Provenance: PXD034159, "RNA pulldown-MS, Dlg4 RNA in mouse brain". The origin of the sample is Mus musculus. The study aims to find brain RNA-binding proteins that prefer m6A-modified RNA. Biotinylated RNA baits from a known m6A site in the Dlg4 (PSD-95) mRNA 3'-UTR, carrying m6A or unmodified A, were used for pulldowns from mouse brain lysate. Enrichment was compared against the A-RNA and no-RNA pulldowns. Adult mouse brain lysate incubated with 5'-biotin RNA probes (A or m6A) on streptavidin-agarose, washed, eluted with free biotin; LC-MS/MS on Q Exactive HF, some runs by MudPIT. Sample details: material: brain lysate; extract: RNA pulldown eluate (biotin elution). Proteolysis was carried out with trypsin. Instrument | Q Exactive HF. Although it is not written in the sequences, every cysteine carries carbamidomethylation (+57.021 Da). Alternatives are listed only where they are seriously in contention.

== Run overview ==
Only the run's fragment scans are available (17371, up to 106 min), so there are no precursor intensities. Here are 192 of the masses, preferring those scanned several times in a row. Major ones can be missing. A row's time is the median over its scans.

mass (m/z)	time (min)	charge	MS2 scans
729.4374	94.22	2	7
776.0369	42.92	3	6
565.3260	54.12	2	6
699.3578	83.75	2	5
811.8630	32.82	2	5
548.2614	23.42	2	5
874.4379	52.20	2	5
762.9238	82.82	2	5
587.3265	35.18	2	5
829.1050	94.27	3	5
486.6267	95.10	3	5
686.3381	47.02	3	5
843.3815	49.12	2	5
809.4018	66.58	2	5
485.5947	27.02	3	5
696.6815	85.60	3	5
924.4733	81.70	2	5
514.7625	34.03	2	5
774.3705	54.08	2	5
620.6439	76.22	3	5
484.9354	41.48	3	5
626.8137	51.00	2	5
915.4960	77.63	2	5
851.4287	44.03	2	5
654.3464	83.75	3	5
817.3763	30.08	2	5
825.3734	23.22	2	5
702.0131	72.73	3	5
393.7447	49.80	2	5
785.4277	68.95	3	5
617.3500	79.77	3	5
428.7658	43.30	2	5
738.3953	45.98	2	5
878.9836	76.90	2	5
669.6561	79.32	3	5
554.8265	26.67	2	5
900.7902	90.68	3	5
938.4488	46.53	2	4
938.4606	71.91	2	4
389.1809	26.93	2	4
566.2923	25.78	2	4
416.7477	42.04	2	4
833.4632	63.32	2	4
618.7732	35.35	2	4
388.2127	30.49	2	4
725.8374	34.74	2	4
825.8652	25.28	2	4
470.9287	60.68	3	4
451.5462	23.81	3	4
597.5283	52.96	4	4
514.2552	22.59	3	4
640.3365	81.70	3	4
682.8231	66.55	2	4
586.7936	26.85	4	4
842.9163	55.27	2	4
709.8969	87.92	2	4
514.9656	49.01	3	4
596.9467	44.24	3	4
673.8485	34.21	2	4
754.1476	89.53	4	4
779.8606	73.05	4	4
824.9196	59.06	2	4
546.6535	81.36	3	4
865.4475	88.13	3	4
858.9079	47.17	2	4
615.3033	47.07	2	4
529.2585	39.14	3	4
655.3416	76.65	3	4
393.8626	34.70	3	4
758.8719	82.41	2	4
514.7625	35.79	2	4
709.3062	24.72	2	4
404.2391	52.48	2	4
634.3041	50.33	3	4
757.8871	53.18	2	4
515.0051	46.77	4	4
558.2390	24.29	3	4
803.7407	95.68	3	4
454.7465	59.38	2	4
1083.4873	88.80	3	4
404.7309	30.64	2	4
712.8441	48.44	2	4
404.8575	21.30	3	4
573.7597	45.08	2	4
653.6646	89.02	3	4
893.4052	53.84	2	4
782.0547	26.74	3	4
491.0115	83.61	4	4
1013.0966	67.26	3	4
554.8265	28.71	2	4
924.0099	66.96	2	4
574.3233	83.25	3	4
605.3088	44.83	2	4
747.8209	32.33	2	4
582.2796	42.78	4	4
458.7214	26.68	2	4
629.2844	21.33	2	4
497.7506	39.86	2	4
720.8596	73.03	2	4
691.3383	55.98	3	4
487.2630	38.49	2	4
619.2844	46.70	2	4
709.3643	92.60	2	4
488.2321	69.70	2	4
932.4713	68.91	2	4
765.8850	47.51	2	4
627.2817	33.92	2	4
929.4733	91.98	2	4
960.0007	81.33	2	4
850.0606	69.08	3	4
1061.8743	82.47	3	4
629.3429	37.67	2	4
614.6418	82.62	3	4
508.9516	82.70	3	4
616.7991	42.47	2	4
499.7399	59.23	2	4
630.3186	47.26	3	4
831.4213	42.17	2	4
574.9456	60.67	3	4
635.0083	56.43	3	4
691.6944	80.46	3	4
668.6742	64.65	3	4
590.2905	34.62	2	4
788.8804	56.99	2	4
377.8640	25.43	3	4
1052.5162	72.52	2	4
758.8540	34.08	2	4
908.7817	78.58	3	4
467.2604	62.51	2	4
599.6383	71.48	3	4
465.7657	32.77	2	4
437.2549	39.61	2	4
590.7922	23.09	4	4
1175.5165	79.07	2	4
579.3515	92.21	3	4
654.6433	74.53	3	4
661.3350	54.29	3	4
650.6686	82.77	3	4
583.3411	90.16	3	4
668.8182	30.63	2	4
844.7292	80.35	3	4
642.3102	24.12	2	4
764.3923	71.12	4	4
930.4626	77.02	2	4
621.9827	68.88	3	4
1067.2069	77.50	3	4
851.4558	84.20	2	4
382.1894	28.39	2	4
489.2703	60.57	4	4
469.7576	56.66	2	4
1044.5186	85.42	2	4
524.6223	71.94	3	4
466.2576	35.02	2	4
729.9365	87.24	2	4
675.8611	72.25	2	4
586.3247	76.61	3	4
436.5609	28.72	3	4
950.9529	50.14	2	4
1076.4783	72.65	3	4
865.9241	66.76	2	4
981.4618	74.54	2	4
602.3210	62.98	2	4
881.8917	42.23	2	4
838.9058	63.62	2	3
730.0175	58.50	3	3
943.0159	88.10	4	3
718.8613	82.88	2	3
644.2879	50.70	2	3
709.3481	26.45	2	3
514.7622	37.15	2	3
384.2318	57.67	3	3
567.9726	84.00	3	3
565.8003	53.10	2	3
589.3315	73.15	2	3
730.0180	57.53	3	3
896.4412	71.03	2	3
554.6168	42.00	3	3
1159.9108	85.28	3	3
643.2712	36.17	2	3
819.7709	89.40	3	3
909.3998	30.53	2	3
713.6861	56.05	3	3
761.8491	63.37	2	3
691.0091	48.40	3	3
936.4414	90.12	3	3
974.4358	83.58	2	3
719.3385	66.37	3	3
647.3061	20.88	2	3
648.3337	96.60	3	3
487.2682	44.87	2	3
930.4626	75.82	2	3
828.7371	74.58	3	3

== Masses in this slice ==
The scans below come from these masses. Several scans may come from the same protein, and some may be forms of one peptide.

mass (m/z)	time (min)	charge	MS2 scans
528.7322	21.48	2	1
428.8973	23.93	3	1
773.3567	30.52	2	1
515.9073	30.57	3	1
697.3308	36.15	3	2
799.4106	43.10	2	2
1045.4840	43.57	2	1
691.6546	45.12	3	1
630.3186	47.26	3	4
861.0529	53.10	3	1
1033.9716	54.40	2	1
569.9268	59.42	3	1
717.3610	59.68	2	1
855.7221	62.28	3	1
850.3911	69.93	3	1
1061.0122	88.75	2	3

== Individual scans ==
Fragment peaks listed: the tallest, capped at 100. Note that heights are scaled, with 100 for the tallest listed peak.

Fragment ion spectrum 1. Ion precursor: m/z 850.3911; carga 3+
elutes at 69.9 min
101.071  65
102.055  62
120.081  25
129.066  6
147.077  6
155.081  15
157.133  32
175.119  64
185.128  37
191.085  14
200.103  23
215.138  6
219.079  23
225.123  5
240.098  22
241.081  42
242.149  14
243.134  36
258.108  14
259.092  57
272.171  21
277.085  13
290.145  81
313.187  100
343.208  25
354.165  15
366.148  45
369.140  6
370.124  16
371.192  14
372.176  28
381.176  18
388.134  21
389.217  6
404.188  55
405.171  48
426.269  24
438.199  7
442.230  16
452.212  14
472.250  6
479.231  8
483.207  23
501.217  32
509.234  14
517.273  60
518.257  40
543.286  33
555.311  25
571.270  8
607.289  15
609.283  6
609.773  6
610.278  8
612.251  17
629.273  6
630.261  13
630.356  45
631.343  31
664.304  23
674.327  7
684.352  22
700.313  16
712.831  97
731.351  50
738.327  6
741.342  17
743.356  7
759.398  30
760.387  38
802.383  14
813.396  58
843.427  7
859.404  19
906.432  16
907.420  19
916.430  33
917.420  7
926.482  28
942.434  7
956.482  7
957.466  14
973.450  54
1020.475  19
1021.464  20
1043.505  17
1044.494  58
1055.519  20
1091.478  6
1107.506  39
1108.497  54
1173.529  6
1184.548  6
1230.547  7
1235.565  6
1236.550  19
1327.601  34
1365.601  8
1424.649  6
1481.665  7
Fragment matches: 175.119 is y1 | 272.171 is y2 | 343.208 is y3 | 472.250 is y4 | 543.286 is y5 | 674.327 is y6 | 731.351 is y7 | 802.383 is y8 | 859.404 is y9 | 916.430 is y10 | 973.450 is y11 | 1044.494 is y12 | 1173.529 is y13 | 1230.547 is y14 | 1327.601 is y15 | 664.304 is y15 2+ | 1424.649 is y16 | 712.831 is y16 2+ | 1481.665 is y17 | 741.342 is y17 2+ | 219.079 is b2 | 366.148 is b3 | 479.231 is b4 | 607.289 is b5 | 738.327 is b6 | 191.085 is a2 | 240.098 is internal-GEA-H2O | 258.108 is internal-GEA | 381.176 is internal-PPGE | 389.217 is internal-FLQ | 452.212 is internal-PPGEA | 509.234 is internal-PPGEAG | 101.071 is immonium Q | 102.055 is immonium E | 120.081 is immonium F
Possible peptides:
#1 SMFLQMGTTAGPPGEAGGGAGMAEAPR, probability 0.99
Probably co-isolated: IAQLEEELEEEQSNM[+15.9949]ELLNDR, charge 3, m/z 850.06; its peaks: 185.128 is b2 | 290.145 is y2 | 313.187 is b3 | 404.188 is y3 | 426.269 is b4 | 517.273 is y4 | 555.311 is b5 | 630.356 is y5 | 684.352 is b6 | 759.398 is y6 | 813.396 is b7 | 906.432 is y7 | 926.482 is b8 | 1020.475 is y8 | 1055.519 is b9 | 1107.506 is y9 | 1235.565 is y10

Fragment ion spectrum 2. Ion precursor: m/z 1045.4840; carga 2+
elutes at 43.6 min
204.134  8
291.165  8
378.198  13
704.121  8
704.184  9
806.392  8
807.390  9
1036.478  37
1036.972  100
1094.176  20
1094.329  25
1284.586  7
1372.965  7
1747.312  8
Fragment matches: 806.392 is y7 | 1036.478 is y9 | 1284.586 is b12 | 1036.972 is parent-NH3 2+
Possible peptides:
#1 QPPGSHLSSYTESTSVEQR, probability 0.60
#2 QAQQERDELADEIANSSGK at M+1, probability 0.10
The fragments do not clearly separate these candidates.

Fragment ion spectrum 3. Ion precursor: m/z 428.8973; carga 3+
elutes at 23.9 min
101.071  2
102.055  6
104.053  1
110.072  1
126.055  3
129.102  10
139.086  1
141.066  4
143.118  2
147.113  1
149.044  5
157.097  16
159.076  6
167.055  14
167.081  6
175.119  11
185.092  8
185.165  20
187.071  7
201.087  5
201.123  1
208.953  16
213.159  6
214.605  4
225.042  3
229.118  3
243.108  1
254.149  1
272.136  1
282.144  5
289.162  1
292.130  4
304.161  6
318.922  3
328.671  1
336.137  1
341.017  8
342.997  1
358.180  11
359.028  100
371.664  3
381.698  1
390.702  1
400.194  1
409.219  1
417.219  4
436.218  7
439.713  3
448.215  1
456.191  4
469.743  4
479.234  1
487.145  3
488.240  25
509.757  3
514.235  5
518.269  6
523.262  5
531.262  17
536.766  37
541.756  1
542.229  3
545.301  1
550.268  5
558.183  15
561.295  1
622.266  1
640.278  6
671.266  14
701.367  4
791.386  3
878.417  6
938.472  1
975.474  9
Fragment matches: 175.119 is y1 | 304.161 is y2 | 561.295 is y4 | 791.386 is y6 | 878.417 is y7 | 439.713 is y7 2+ | 975.474 is y8 | 488.240 is y8 2+ | 536.766 is y9 2+ | 358.180 is y9 3+ | 213.159 is b2 | 479.234 is y8-H2O 2+ | 185.165 is a2 | 102.055 is immonium E
Possible peptides:
#1 VLPPSTEKEER, probability 0.99
Probably co-isolated: SPPPGM[+15.9949]GLNQNR, charge 3, m/z 428.54; its peaks: 185.092 is b2 | 282.144 is b3 | 289.162 is y2 | 417.219 is y3 | 436.218 is b5 | 531.262 is y4 | 640.278 is b7 | 701.367 is y6

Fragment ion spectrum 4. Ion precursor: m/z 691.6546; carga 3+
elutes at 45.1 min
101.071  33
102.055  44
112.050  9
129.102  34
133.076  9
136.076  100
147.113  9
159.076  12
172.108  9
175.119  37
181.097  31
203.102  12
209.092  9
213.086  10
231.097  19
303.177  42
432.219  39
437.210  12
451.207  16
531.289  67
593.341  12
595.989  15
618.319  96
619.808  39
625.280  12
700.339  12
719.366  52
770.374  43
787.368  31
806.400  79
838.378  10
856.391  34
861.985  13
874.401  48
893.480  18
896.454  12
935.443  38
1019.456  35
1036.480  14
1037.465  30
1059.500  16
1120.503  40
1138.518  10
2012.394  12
Fragment matches: 175.119 is y1 | 303.177 is y2 | 432.219 is y3 | 531.289 is y4 | 618.319 is y5 | 719.366 is y6 | 806.400 is y7 | 935.443 is y8 | 1036.480 is y9 | 209.092 is b2 | 700.339 is b7 | 787.368 is b8 | 874.401 is b9 | 1037.465 is b10 | 1138.518 is b11 | 856.391 is b9-H2O | 1019.456 is b10-H2O | 1120.503 is b11-H2O | 625.280 is b12-H2O 2+ | 181.097 is a2 | 203.102 is internal-TE-CO | 213.086 is internal-TE-H2O | 231.097 is internal-TE | 101.071 is immonium Q | 102.055 is immonium E | 136.076 is immonium Y
Possible peptides:
#1 [-17.0265]-QPPGSHLSSYTESTSVEQR, probability 0.99

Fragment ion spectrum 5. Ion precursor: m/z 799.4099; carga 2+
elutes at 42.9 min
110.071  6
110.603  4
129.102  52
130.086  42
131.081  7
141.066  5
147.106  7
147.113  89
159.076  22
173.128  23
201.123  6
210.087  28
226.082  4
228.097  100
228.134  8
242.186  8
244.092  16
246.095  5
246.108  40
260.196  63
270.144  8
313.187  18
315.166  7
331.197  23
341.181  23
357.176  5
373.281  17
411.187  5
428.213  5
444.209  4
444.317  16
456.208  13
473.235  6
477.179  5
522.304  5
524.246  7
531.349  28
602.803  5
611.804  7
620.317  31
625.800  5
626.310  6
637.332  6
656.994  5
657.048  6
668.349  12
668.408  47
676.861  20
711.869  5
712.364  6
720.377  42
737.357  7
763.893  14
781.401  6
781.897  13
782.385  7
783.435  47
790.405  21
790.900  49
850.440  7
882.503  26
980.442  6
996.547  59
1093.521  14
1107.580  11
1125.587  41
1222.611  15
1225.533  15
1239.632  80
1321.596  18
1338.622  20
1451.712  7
Fragment matches: 147.113 is y1 | 260.196 is y2 | 373.281 is y3 | 444.317 is y4 | 531.349 is y5 | 668.408 is y6 | 783.435 is y7 | 882.503 is y8 | 996.547 is y9 | 1125.587 is y10 | 1239.632 is y11 | 620.317 is y11 2+ | 676.861 is y12 2+ | 720.377 is y13 2+ | 763.893 is y14 2+ | 159.076 is b2 | 246.108 is b3 | 473.235 is b5 | 1225.533 is b12 | 1338.622 is b13 | 1451.712 is b14 | 129.102 is y1-H2O | 130.086 is y1-NH3 | 242.186 is y2-H2O | 1107.580 is y10-H2O | 1222.611 is y11-NH3 | 611.804 is y11-NH3 2+ | 668.349 is y12-NH3 2+ | 711.869 is y13-NH3 2+ | 141.066 is b2-H2O | 228.097 is b3-H2O | 341.181 is b4-H2O | 456.208 is b5-NH3 | 1321.596 is b13-NH3 | 131.081 is a2 | 790.405 is parent-H2O 2+ | 790.900 is parent-NH3 2+ | 173.128 is internal-SL-CO | 201.123 is internal-SL | 226.082 is internal-NE-H2O | 228.134 is internal-LN | 244.092 is internal-NE | 315.166 is internal-SLN | 357.176 is internal-LNE | 444.209 is internal-SLNE | 110.071 is immonium H | 712.364 is y13-NH3 2+ M+1
Possible peptides:
#1 ASSLNENVDHSALLK, probability 0.99

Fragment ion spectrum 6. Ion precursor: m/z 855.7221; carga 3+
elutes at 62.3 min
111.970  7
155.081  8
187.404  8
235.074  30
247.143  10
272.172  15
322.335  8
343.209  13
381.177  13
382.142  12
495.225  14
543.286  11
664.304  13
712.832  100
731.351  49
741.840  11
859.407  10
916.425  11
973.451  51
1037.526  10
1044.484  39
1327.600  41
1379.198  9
Compared with scan 1, the neutral mass is about 15.99 Da heavier. Shared peaks include that scan's y7, y9, y10, y11, y12, y15, y15 2+ and y16 2+. Moved by the same mass: that scan's b2 to 235.074, b3 to 382.142, b4 to 495.225.
Fragment matches: 272.172 is y2 | 343.209 is y3 | 543.286 is y5 | 731.351 is y7 | 859.407 is y9 | 916.425 is y10 | 973.451 is y11 | 1044.484 is y12 | 1327.600 is y15 | 664.304 is y15 2+ | 712.832 is y16 2+ | 235.074 is b2 | 382.142 is b3 | 495.225 is b4 | 155.081 is internal-GP | 381.177 is internal-PPGE
Possible peptides:
#1 SM[+15.9949]FLQMGTTAGPPGEAGGGAGMAEAPR, probability 0.99

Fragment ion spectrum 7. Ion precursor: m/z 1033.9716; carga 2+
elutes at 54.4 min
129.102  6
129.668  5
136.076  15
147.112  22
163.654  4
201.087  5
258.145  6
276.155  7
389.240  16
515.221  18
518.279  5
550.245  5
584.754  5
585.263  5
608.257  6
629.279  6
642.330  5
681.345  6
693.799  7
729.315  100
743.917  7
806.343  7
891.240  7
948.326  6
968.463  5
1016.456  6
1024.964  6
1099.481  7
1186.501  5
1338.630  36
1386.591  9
Fragment matches: 147.112 is y1 | 276.155 is y2 | 389.240 is y3 | 518.279 is y4 | 681.345 is y5 | 968.463 is y8 | 1338.630 is y12 | 515.221 is b4 | 729.315 is b6 | 1099.481 is b10 | 550.245 is b10 2+ | 629.279 is b12 2+ | 1386.591 is b13 | 693.799 is b13 2+ | 129.102 is y1-H2O | 258.145 is y2-H2O | 584.754 is b11-H2O 2+ | 1024.964 is parent-H2O 2+ | 201.087 is internal-AE | 136.076 is immonium Y
Possible peptides:
#1 RNEDVDPMAASAEYELEK, probability 0.99

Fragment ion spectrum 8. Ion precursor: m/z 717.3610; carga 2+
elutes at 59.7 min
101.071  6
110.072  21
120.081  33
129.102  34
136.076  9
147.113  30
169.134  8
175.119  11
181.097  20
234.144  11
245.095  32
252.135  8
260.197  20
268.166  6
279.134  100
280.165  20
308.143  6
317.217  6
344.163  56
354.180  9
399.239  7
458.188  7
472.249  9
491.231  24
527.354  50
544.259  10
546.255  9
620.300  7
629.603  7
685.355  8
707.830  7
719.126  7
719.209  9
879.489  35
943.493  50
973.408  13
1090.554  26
Fragment matches: 147.113 is y1 | 260.197 is y2 | 527.354 is y5 | 943.493 is y9 | 472.249 is y9 2+ | 1090.554 is y10 | 245.095 is b2 | 344.163 is b3 | 491.231 is b4 | 129.102 is y1-H2O | 879.489 is y9-CH4SO | 181.097 is b2-CH4SO | 280.165 is b3-CH4SO | 268.166 is internal-PAV | 120.081 is immonium F
Possible peptides:
#1 M[+15.9949]PVFPGM[+15.9949]DPAVLK, probability 0.99

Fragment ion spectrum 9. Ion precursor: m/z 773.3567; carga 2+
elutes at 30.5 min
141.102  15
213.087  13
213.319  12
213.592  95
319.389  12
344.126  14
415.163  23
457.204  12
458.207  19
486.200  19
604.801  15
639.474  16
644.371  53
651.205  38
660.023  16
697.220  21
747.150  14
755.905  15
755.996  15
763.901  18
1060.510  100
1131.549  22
Fragment matches: 1060.510 is y9 | 1131.549 is y10 | 415.163 is b4 | 486.200 is b5 | 141.102 is a2 | 458.207 is a5 | 344.126 is internal-PDM
Possible peptides:
#1 APDMAPEEVDESKK, probability 0.60

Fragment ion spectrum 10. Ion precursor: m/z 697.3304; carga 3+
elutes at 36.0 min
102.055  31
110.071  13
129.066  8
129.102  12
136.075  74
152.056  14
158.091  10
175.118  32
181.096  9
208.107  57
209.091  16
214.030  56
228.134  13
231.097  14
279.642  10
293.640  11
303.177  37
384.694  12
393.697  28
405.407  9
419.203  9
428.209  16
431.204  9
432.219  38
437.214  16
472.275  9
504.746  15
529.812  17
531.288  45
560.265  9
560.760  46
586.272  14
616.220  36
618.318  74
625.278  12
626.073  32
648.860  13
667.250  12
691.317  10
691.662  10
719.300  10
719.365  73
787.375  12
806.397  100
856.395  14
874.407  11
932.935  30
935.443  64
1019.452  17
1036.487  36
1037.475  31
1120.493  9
Relative to scan 4, this peptide measures about 17.03 Da heavier. The peaks in common include scan 4's y2, y3, y4, y5, y6, y7, y8 and y9.
Fragment matches: 175.118 is y1 | 303.177 is y2 | 432.219 is y3 | 531.288 is y4 | 618.318 is y5 | 719.365 is y6 | 806.397 is y7 | 935.443 is y8 | 1036.487 is y9 | 932.935 is y17 2+ | 158.091 is y1-NH3 | 1019.452 is y9-NH3 | 208.107 is b2-H2O | 209.091 is b2-NH3 | 586.272 is b6-H2O | 293.640 is b6-H2O 2+ | 787.375 is b8-NH3 | 393.697 is b8-H2O 2+ | 874.407 is b9-NH3 | 437.214 is b9-H2O 2+ | 1037.475 is b10-NH3 | 231.097 is internal-TE | 102.055 is immonium E | 110.071 is immonium H | 136.075 is immonium Y
Possible peptides:
#1 QPPGSHLSSYTESTSVEQR, probability 0.99

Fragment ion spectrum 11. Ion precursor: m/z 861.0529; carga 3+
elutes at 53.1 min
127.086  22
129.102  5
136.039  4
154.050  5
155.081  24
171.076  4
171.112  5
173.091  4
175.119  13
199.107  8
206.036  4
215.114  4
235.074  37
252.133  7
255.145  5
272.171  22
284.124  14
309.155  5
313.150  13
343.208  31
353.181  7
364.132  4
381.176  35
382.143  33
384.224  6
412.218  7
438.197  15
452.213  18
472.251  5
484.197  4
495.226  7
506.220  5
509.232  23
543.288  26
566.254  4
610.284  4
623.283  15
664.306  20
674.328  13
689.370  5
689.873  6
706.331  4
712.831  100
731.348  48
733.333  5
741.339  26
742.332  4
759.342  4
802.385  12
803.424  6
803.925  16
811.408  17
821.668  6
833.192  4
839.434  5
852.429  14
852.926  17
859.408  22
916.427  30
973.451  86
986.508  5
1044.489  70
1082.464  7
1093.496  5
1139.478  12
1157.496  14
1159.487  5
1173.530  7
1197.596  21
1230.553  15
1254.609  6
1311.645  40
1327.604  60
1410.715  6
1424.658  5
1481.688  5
Against scan 6, the neutral mass is about 15.99 Da heavier. The peaks in common include scan 6's y7, y9, y10, y11, y12, y15, y15 2+ and y16 2+.
Fragment matches: 175.119 is y1 | 272.171 is y2 | 343.208 is y3 | 472.251 is y4 | 543.288 is y5 | 674.328 is y6 | 731.348 is y7 | 802.385 is y8 | 859.408 is y9 | 916.427 is y10 | 973.451 is y11 | 1044.489 is y12 | 1173.530 is y13 | 1230.553 is y14 | 1327.604 is y15 | 664.306 is y15 2+ | 1424.658 is y16 | 712.831 is y16 2+ | 1481.688 is y17 | 741.339 is y17 2+ | 235.074 is b2 | 382.143 is b3 | 495.226 is b4 | 623.283 is b5 | 1157.496 is b11 | 255.145 is y2-NH3 | 171.076 is b2-CH4SO | 364.132 is b3-H2O | 1082.464 is b10-H2O | 1093.496 is b11-CH4SO | 1139.478 is b11-H2O | 127.086 is internal-GP-CO | 155.081 is internal-GP | 173.091 is internal-TA | 252.133 is internal-GPP | 284.124 is internal-PGE | 309.155 is internal-GPPG | 381.176 is internal-PPGE | 452.213 is internal-PPGEA | 509.232 is internal-PPGEAG
Possible peptides:
#1 SM[+15.9949]FLQM[+15.9949]GTTAGPPGEAGGGAGMAEAPR, probability 0.99
Probably co-isolated: TPNVGGPGGPQVEWTAR, charge 2, m/z 861.93; its peaks: 199.107 is b2 | 313.150 is b3 | 412.218 is b4 | 986.508 is y8 | 1197.596 is y11 | 1311.645 is y13 | 1410.715 is y14

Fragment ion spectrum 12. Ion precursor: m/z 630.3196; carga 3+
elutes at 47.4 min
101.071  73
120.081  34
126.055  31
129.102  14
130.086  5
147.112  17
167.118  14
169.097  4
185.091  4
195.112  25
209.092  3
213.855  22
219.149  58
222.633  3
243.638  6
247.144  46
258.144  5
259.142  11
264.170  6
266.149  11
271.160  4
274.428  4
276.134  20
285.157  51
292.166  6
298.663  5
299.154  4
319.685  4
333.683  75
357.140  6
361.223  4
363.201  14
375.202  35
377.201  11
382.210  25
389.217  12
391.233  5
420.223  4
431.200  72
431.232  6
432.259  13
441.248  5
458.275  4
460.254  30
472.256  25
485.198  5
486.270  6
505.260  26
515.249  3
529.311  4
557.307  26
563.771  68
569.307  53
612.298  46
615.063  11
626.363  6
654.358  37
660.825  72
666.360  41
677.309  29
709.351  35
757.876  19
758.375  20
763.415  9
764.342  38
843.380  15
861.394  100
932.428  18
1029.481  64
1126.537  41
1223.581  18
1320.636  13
Fragment matches: 147.112 is y1 | 377.201 is y3 | 505.260 is y5 | 677.309 is y7 | 764.342 is y8 | 861.394 is y9 | 431.200 is y9 2+ | 932.428 is y10 | 1029.481 is y11 | 515.249 is y11 2+ | 1126.537 is y12 | 563.771 is y12 2+ | 1223.581 is y13 | 612.298 is y13 2+ | 1320.636 is y14 | 660.825 is y14 2+ | 709.351 is y15 2+ | 757.876 is y16 2+ | 247.144 is b2 | 375.202 is b3 | 472.256 is b4 | 569.307 is b5 | 666.360 is b6 | 763.415 is b7 | 129.102 is y1-H2O | 130.086 is y1-NH3 | 258.144 is y2-H2O | 843.380 is y9-H2O | 219.149 is a2 | 167.118 is internal-PP-CO | 169.097 is internal-PA | 185.091 is internal-PS | 195.112 is internal-PP | 266.149 is internal-PPA | 276.134 is internal-FQ | 292.166 is internal-PPP | 357.140 is internal-PSGD | 363.201 is internal-PPPA | 389.217 is internal-PPPP | 420.223 is internal-QPPP | 460.254 is internal-PPPPA | 485.198 is internal-PSGDGA | 486.270 is internal-PPPPP | 557.307 is internal-PPPPPA | 101.071 is immonium Q | 120.081 is immonium F | 758.375 is y16 2+ M+1
Possible peptides:
#1 VFQPPPPPPAPSGDGATEK, probability 0.99

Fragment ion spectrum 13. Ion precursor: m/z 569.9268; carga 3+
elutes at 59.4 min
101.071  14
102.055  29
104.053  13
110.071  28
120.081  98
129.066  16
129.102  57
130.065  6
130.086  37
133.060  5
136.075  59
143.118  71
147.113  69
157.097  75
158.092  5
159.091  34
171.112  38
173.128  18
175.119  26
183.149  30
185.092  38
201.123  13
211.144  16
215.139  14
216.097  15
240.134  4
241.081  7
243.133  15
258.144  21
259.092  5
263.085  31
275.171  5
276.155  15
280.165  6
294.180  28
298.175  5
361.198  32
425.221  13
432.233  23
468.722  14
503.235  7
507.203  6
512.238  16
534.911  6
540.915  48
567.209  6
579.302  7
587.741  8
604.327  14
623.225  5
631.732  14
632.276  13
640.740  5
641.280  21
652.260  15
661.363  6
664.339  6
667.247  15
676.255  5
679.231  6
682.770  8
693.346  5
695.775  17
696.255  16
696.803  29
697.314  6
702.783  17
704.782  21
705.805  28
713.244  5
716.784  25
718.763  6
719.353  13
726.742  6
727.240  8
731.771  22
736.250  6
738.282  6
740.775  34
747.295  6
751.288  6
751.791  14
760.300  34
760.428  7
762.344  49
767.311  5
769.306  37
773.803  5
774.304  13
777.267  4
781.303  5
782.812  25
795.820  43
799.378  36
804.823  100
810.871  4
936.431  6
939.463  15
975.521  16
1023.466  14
Fragment matches: 147.113 is y1 | 294.180 is y2 | 425.221 is y3 | 799.378 is y6 | 936.431 is y7 | 468.722 is y7 2+ | 1023.466 is y8 | 512.238 is y8 2+ | 641.280 is y10 2+ | 705.805 is y11 2+ | 762.344 is y12 2+ | 810.871 is y13 2+ | 540.915 is y13 3+ | 185.092 is b2 | 298.175 is b3 | 129.102 is y1-H2O | 130.086 is y1-NH3 | 503.235 is y8-H2O 2+ | 632.276 is y10-H2O 2+ | 696.803 is y11-H2O 2+ | 280.165 is b3-H2O | 157.097 is a2 | 102.055 is immonium E | 104.053 is immonium M | 110.071 is immonium H | 120.081 is immonium F | 159.091 is immonium W
Possible peptides:
#1 SPLEEESHSTWMFK, probability 0.99

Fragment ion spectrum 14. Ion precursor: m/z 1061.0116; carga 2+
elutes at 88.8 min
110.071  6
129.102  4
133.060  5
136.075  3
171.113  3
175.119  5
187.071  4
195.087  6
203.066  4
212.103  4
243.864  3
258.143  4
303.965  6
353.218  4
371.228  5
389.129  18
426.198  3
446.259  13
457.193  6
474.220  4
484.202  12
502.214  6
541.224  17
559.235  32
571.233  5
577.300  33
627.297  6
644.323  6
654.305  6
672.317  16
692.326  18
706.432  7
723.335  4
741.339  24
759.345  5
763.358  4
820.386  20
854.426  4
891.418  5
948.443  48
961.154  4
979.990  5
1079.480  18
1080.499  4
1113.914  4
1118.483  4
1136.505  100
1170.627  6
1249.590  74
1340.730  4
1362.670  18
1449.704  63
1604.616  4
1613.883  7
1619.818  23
Fragment matches: 446.259 is y4 | 577.300 is y5 | 692.326 is y6 | 763.358 is y7 | 820.386 is y8 | 891.418 is y9 | 948.443 is y10 | 1079.480 is y11 | 1136.505 is y12 | 1249.590 is y13 | 1362.670 is y14 | 1449.704 is y15 | 1619.818 is y17 | 203.066 is b2 | 389.129 is b4 | 502.214 is b5 | 559.235 is b6 | 672.317 is b7 | 759.345 is b8 | 129.102 is y1-H2O | 258.143 is y2-H2O | 371.228 is y3-H2O | 1118.483 is y12-H2O | 484.202 is b5-H2O | 541.224 is b6-H2O | 654.305 is b7-H2O | 741.339 is b8-H2O | 854.426 is b9-H2O | 474.220 is a5 | 644.323 is a7 | 171.113 is internal-GL | 187.071 is internal-EG
Possible peptides:
#1 DSEGLGISIIGMGAGADMGLEK, probability 0.99

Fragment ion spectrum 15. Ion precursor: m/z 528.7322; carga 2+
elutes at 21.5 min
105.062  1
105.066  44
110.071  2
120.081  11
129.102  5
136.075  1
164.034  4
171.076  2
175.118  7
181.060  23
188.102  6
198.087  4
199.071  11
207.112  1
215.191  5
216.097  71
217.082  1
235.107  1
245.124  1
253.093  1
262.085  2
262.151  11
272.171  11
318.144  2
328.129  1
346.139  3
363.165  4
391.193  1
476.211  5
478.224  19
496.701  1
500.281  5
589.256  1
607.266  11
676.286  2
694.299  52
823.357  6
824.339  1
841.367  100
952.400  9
Fragment matches: 175.118 is y1 | 262.151 is y2 | 391.193 is y3 | 478.224 is y4 | 607.266 is y5 | 694.299 is y6 | 841.367 is y7 | 216.097 is b2 | 363.165 is b3 | 245.124 is y2-NH3 | 589.256 is y5-H2O | 676.286 is y6-H2O | 823.357 is y7-H2O | 824.339 is y7-NH3 | 952.400 is y8-NH3 | 476.211 is y8-H2O 2+ | 198.087 is b2-H2O | 199.071 is b2-NH3 | 346.139 is b3-NH3 | 188.102 is a2 | 207.112 is internal-FS-CO | 217.082 is internal-SE | 235.107 is internal-FS | 120.081 is immonium F
Possible peptides:
#1 SQFSESESR, probability 0.99

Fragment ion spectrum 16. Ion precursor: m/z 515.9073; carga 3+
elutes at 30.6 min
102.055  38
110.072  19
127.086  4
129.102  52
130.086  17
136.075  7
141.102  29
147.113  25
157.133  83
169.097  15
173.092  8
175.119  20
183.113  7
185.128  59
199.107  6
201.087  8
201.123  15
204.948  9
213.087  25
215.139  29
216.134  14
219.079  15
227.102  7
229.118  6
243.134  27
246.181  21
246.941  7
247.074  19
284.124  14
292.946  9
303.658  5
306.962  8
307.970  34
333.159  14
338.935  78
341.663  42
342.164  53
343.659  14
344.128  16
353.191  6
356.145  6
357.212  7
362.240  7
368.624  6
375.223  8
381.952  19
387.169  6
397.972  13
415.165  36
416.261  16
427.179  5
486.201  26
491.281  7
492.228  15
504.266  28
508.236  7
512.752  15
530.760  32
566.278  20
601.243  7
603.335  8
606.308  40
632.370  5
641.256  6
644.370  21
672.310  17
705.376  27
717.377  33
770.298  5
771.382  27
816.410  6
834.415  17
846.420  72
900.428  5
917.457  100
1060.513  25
Fragment matches: 147.113 is y1 | 362.240 is y3 | 491.281 is y4 | 606.308 is y5 | 303.658 is y5 2+ | 705.376 is y6 | 353.191 is y6 2+ | 834.415 is y7 | 1060.513 is y9 | 530.760 is y9 2+ | 566.278 is y10 2+ | 492.228 is y13 3+ | 169.097 is b2 | 284.124 is b3 | 415.165 is b4 | 486.201 is b5 | 129.102 is y1-H2O | 130.086 is y1-NH3 | 816.410 is y7-H2O | 141.102 is a2 | 387.169 is a4 | 344.128 is internal-PDM | 356.145 is internal-PEE | 427.179 is internal-APEE | 641.256 is internal-PDMAPE | 102.055 is immonium E
Possible peptides:
#1 APDMAPEEVDESKK, probability 0.99
Probably co-isolated: IAENVEEVK, charge 2, m/z 515.77; its peaks: 185.128 is b2 | 246.181 is y2 | 375.223 is y3 | 504.266 is y4 | 603.335 is y5 | 717.377 is y6 | 846.420 is y7 | 917.457 is y8

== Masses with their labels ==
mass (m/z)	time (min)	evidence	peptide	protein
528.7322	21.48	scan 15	SQFSESESR	Kiaa1671
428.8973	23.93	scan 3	VLPPSTEKEER	Kiaa1671
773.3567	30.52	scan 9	APDMAPEEVDESKK (uncertain)	Ppp1r9b, if the peptide is right
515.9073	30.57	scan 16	APDMAPEEVDESKK	Ppp1r9b
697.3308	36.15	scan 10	QPPGSHLSSYTESTSVEQR	Kiaa1671
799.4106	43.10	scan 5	ASSLNENVDHSALLK	Ppp1r9b
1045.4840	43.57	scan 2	QPPGSHLSSYTESTSVEQR (uncertain)	Kiaa1671, if the peptide is right
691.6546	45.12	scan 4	[-17.0265]-QPPGSHLSSYTESTSVEQR	Kiaa1671
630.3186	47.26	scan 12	VFQPPPPPPAPSGDGATEK	Ppp1r9b
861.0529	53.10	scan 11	SM[+15.9949]FLQM[+15.9949]GTTAGPPGEAGGGAGMAEAPR	Ppp1r9b
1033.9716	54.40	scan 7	RNEDVDPMAASAEYELEK	Ppp1r9b
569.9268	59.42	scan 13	SPLEEESHSTWMFK	Kiaa1671
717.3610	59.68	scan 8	M[+15.9949]PVFPGM[+15.9949]DPAVLK	Kiaa1671
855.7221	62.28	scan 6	SM[+15.9949]FLQMGTTAGPPGEAGGGAGMAEAPR	Ppp1r9b
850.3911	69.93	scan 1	SMFLQMGTTAGPPGEAGGGAGMAEAPR	Ppp1r9b
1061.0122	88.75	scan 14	DSEGLGISIIGMGAGADMGLEK	Ppp1r9b

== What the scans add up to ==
- Scans 1, 5, 6, 7, 11, 12, 14 and 16: 6 peptides of Neurabin-2 (Ppp1r9b, Q6R891). These scans cover residues 59-85, 98-112, 250-268, 371-384, 470-487 and 502-523 of its 817 residues. Scan 9 may belong here too.
- Scans 3, 4, 8, 10, 13 and 15: 5 peptides of Uncharacterized protein KIAA1671 (Kiaa1671, Q8BRV5). These scans cover residues 75-93, 170-192, 223-235 and 273-283 of its 308 residues. Scan 2 may belong here too.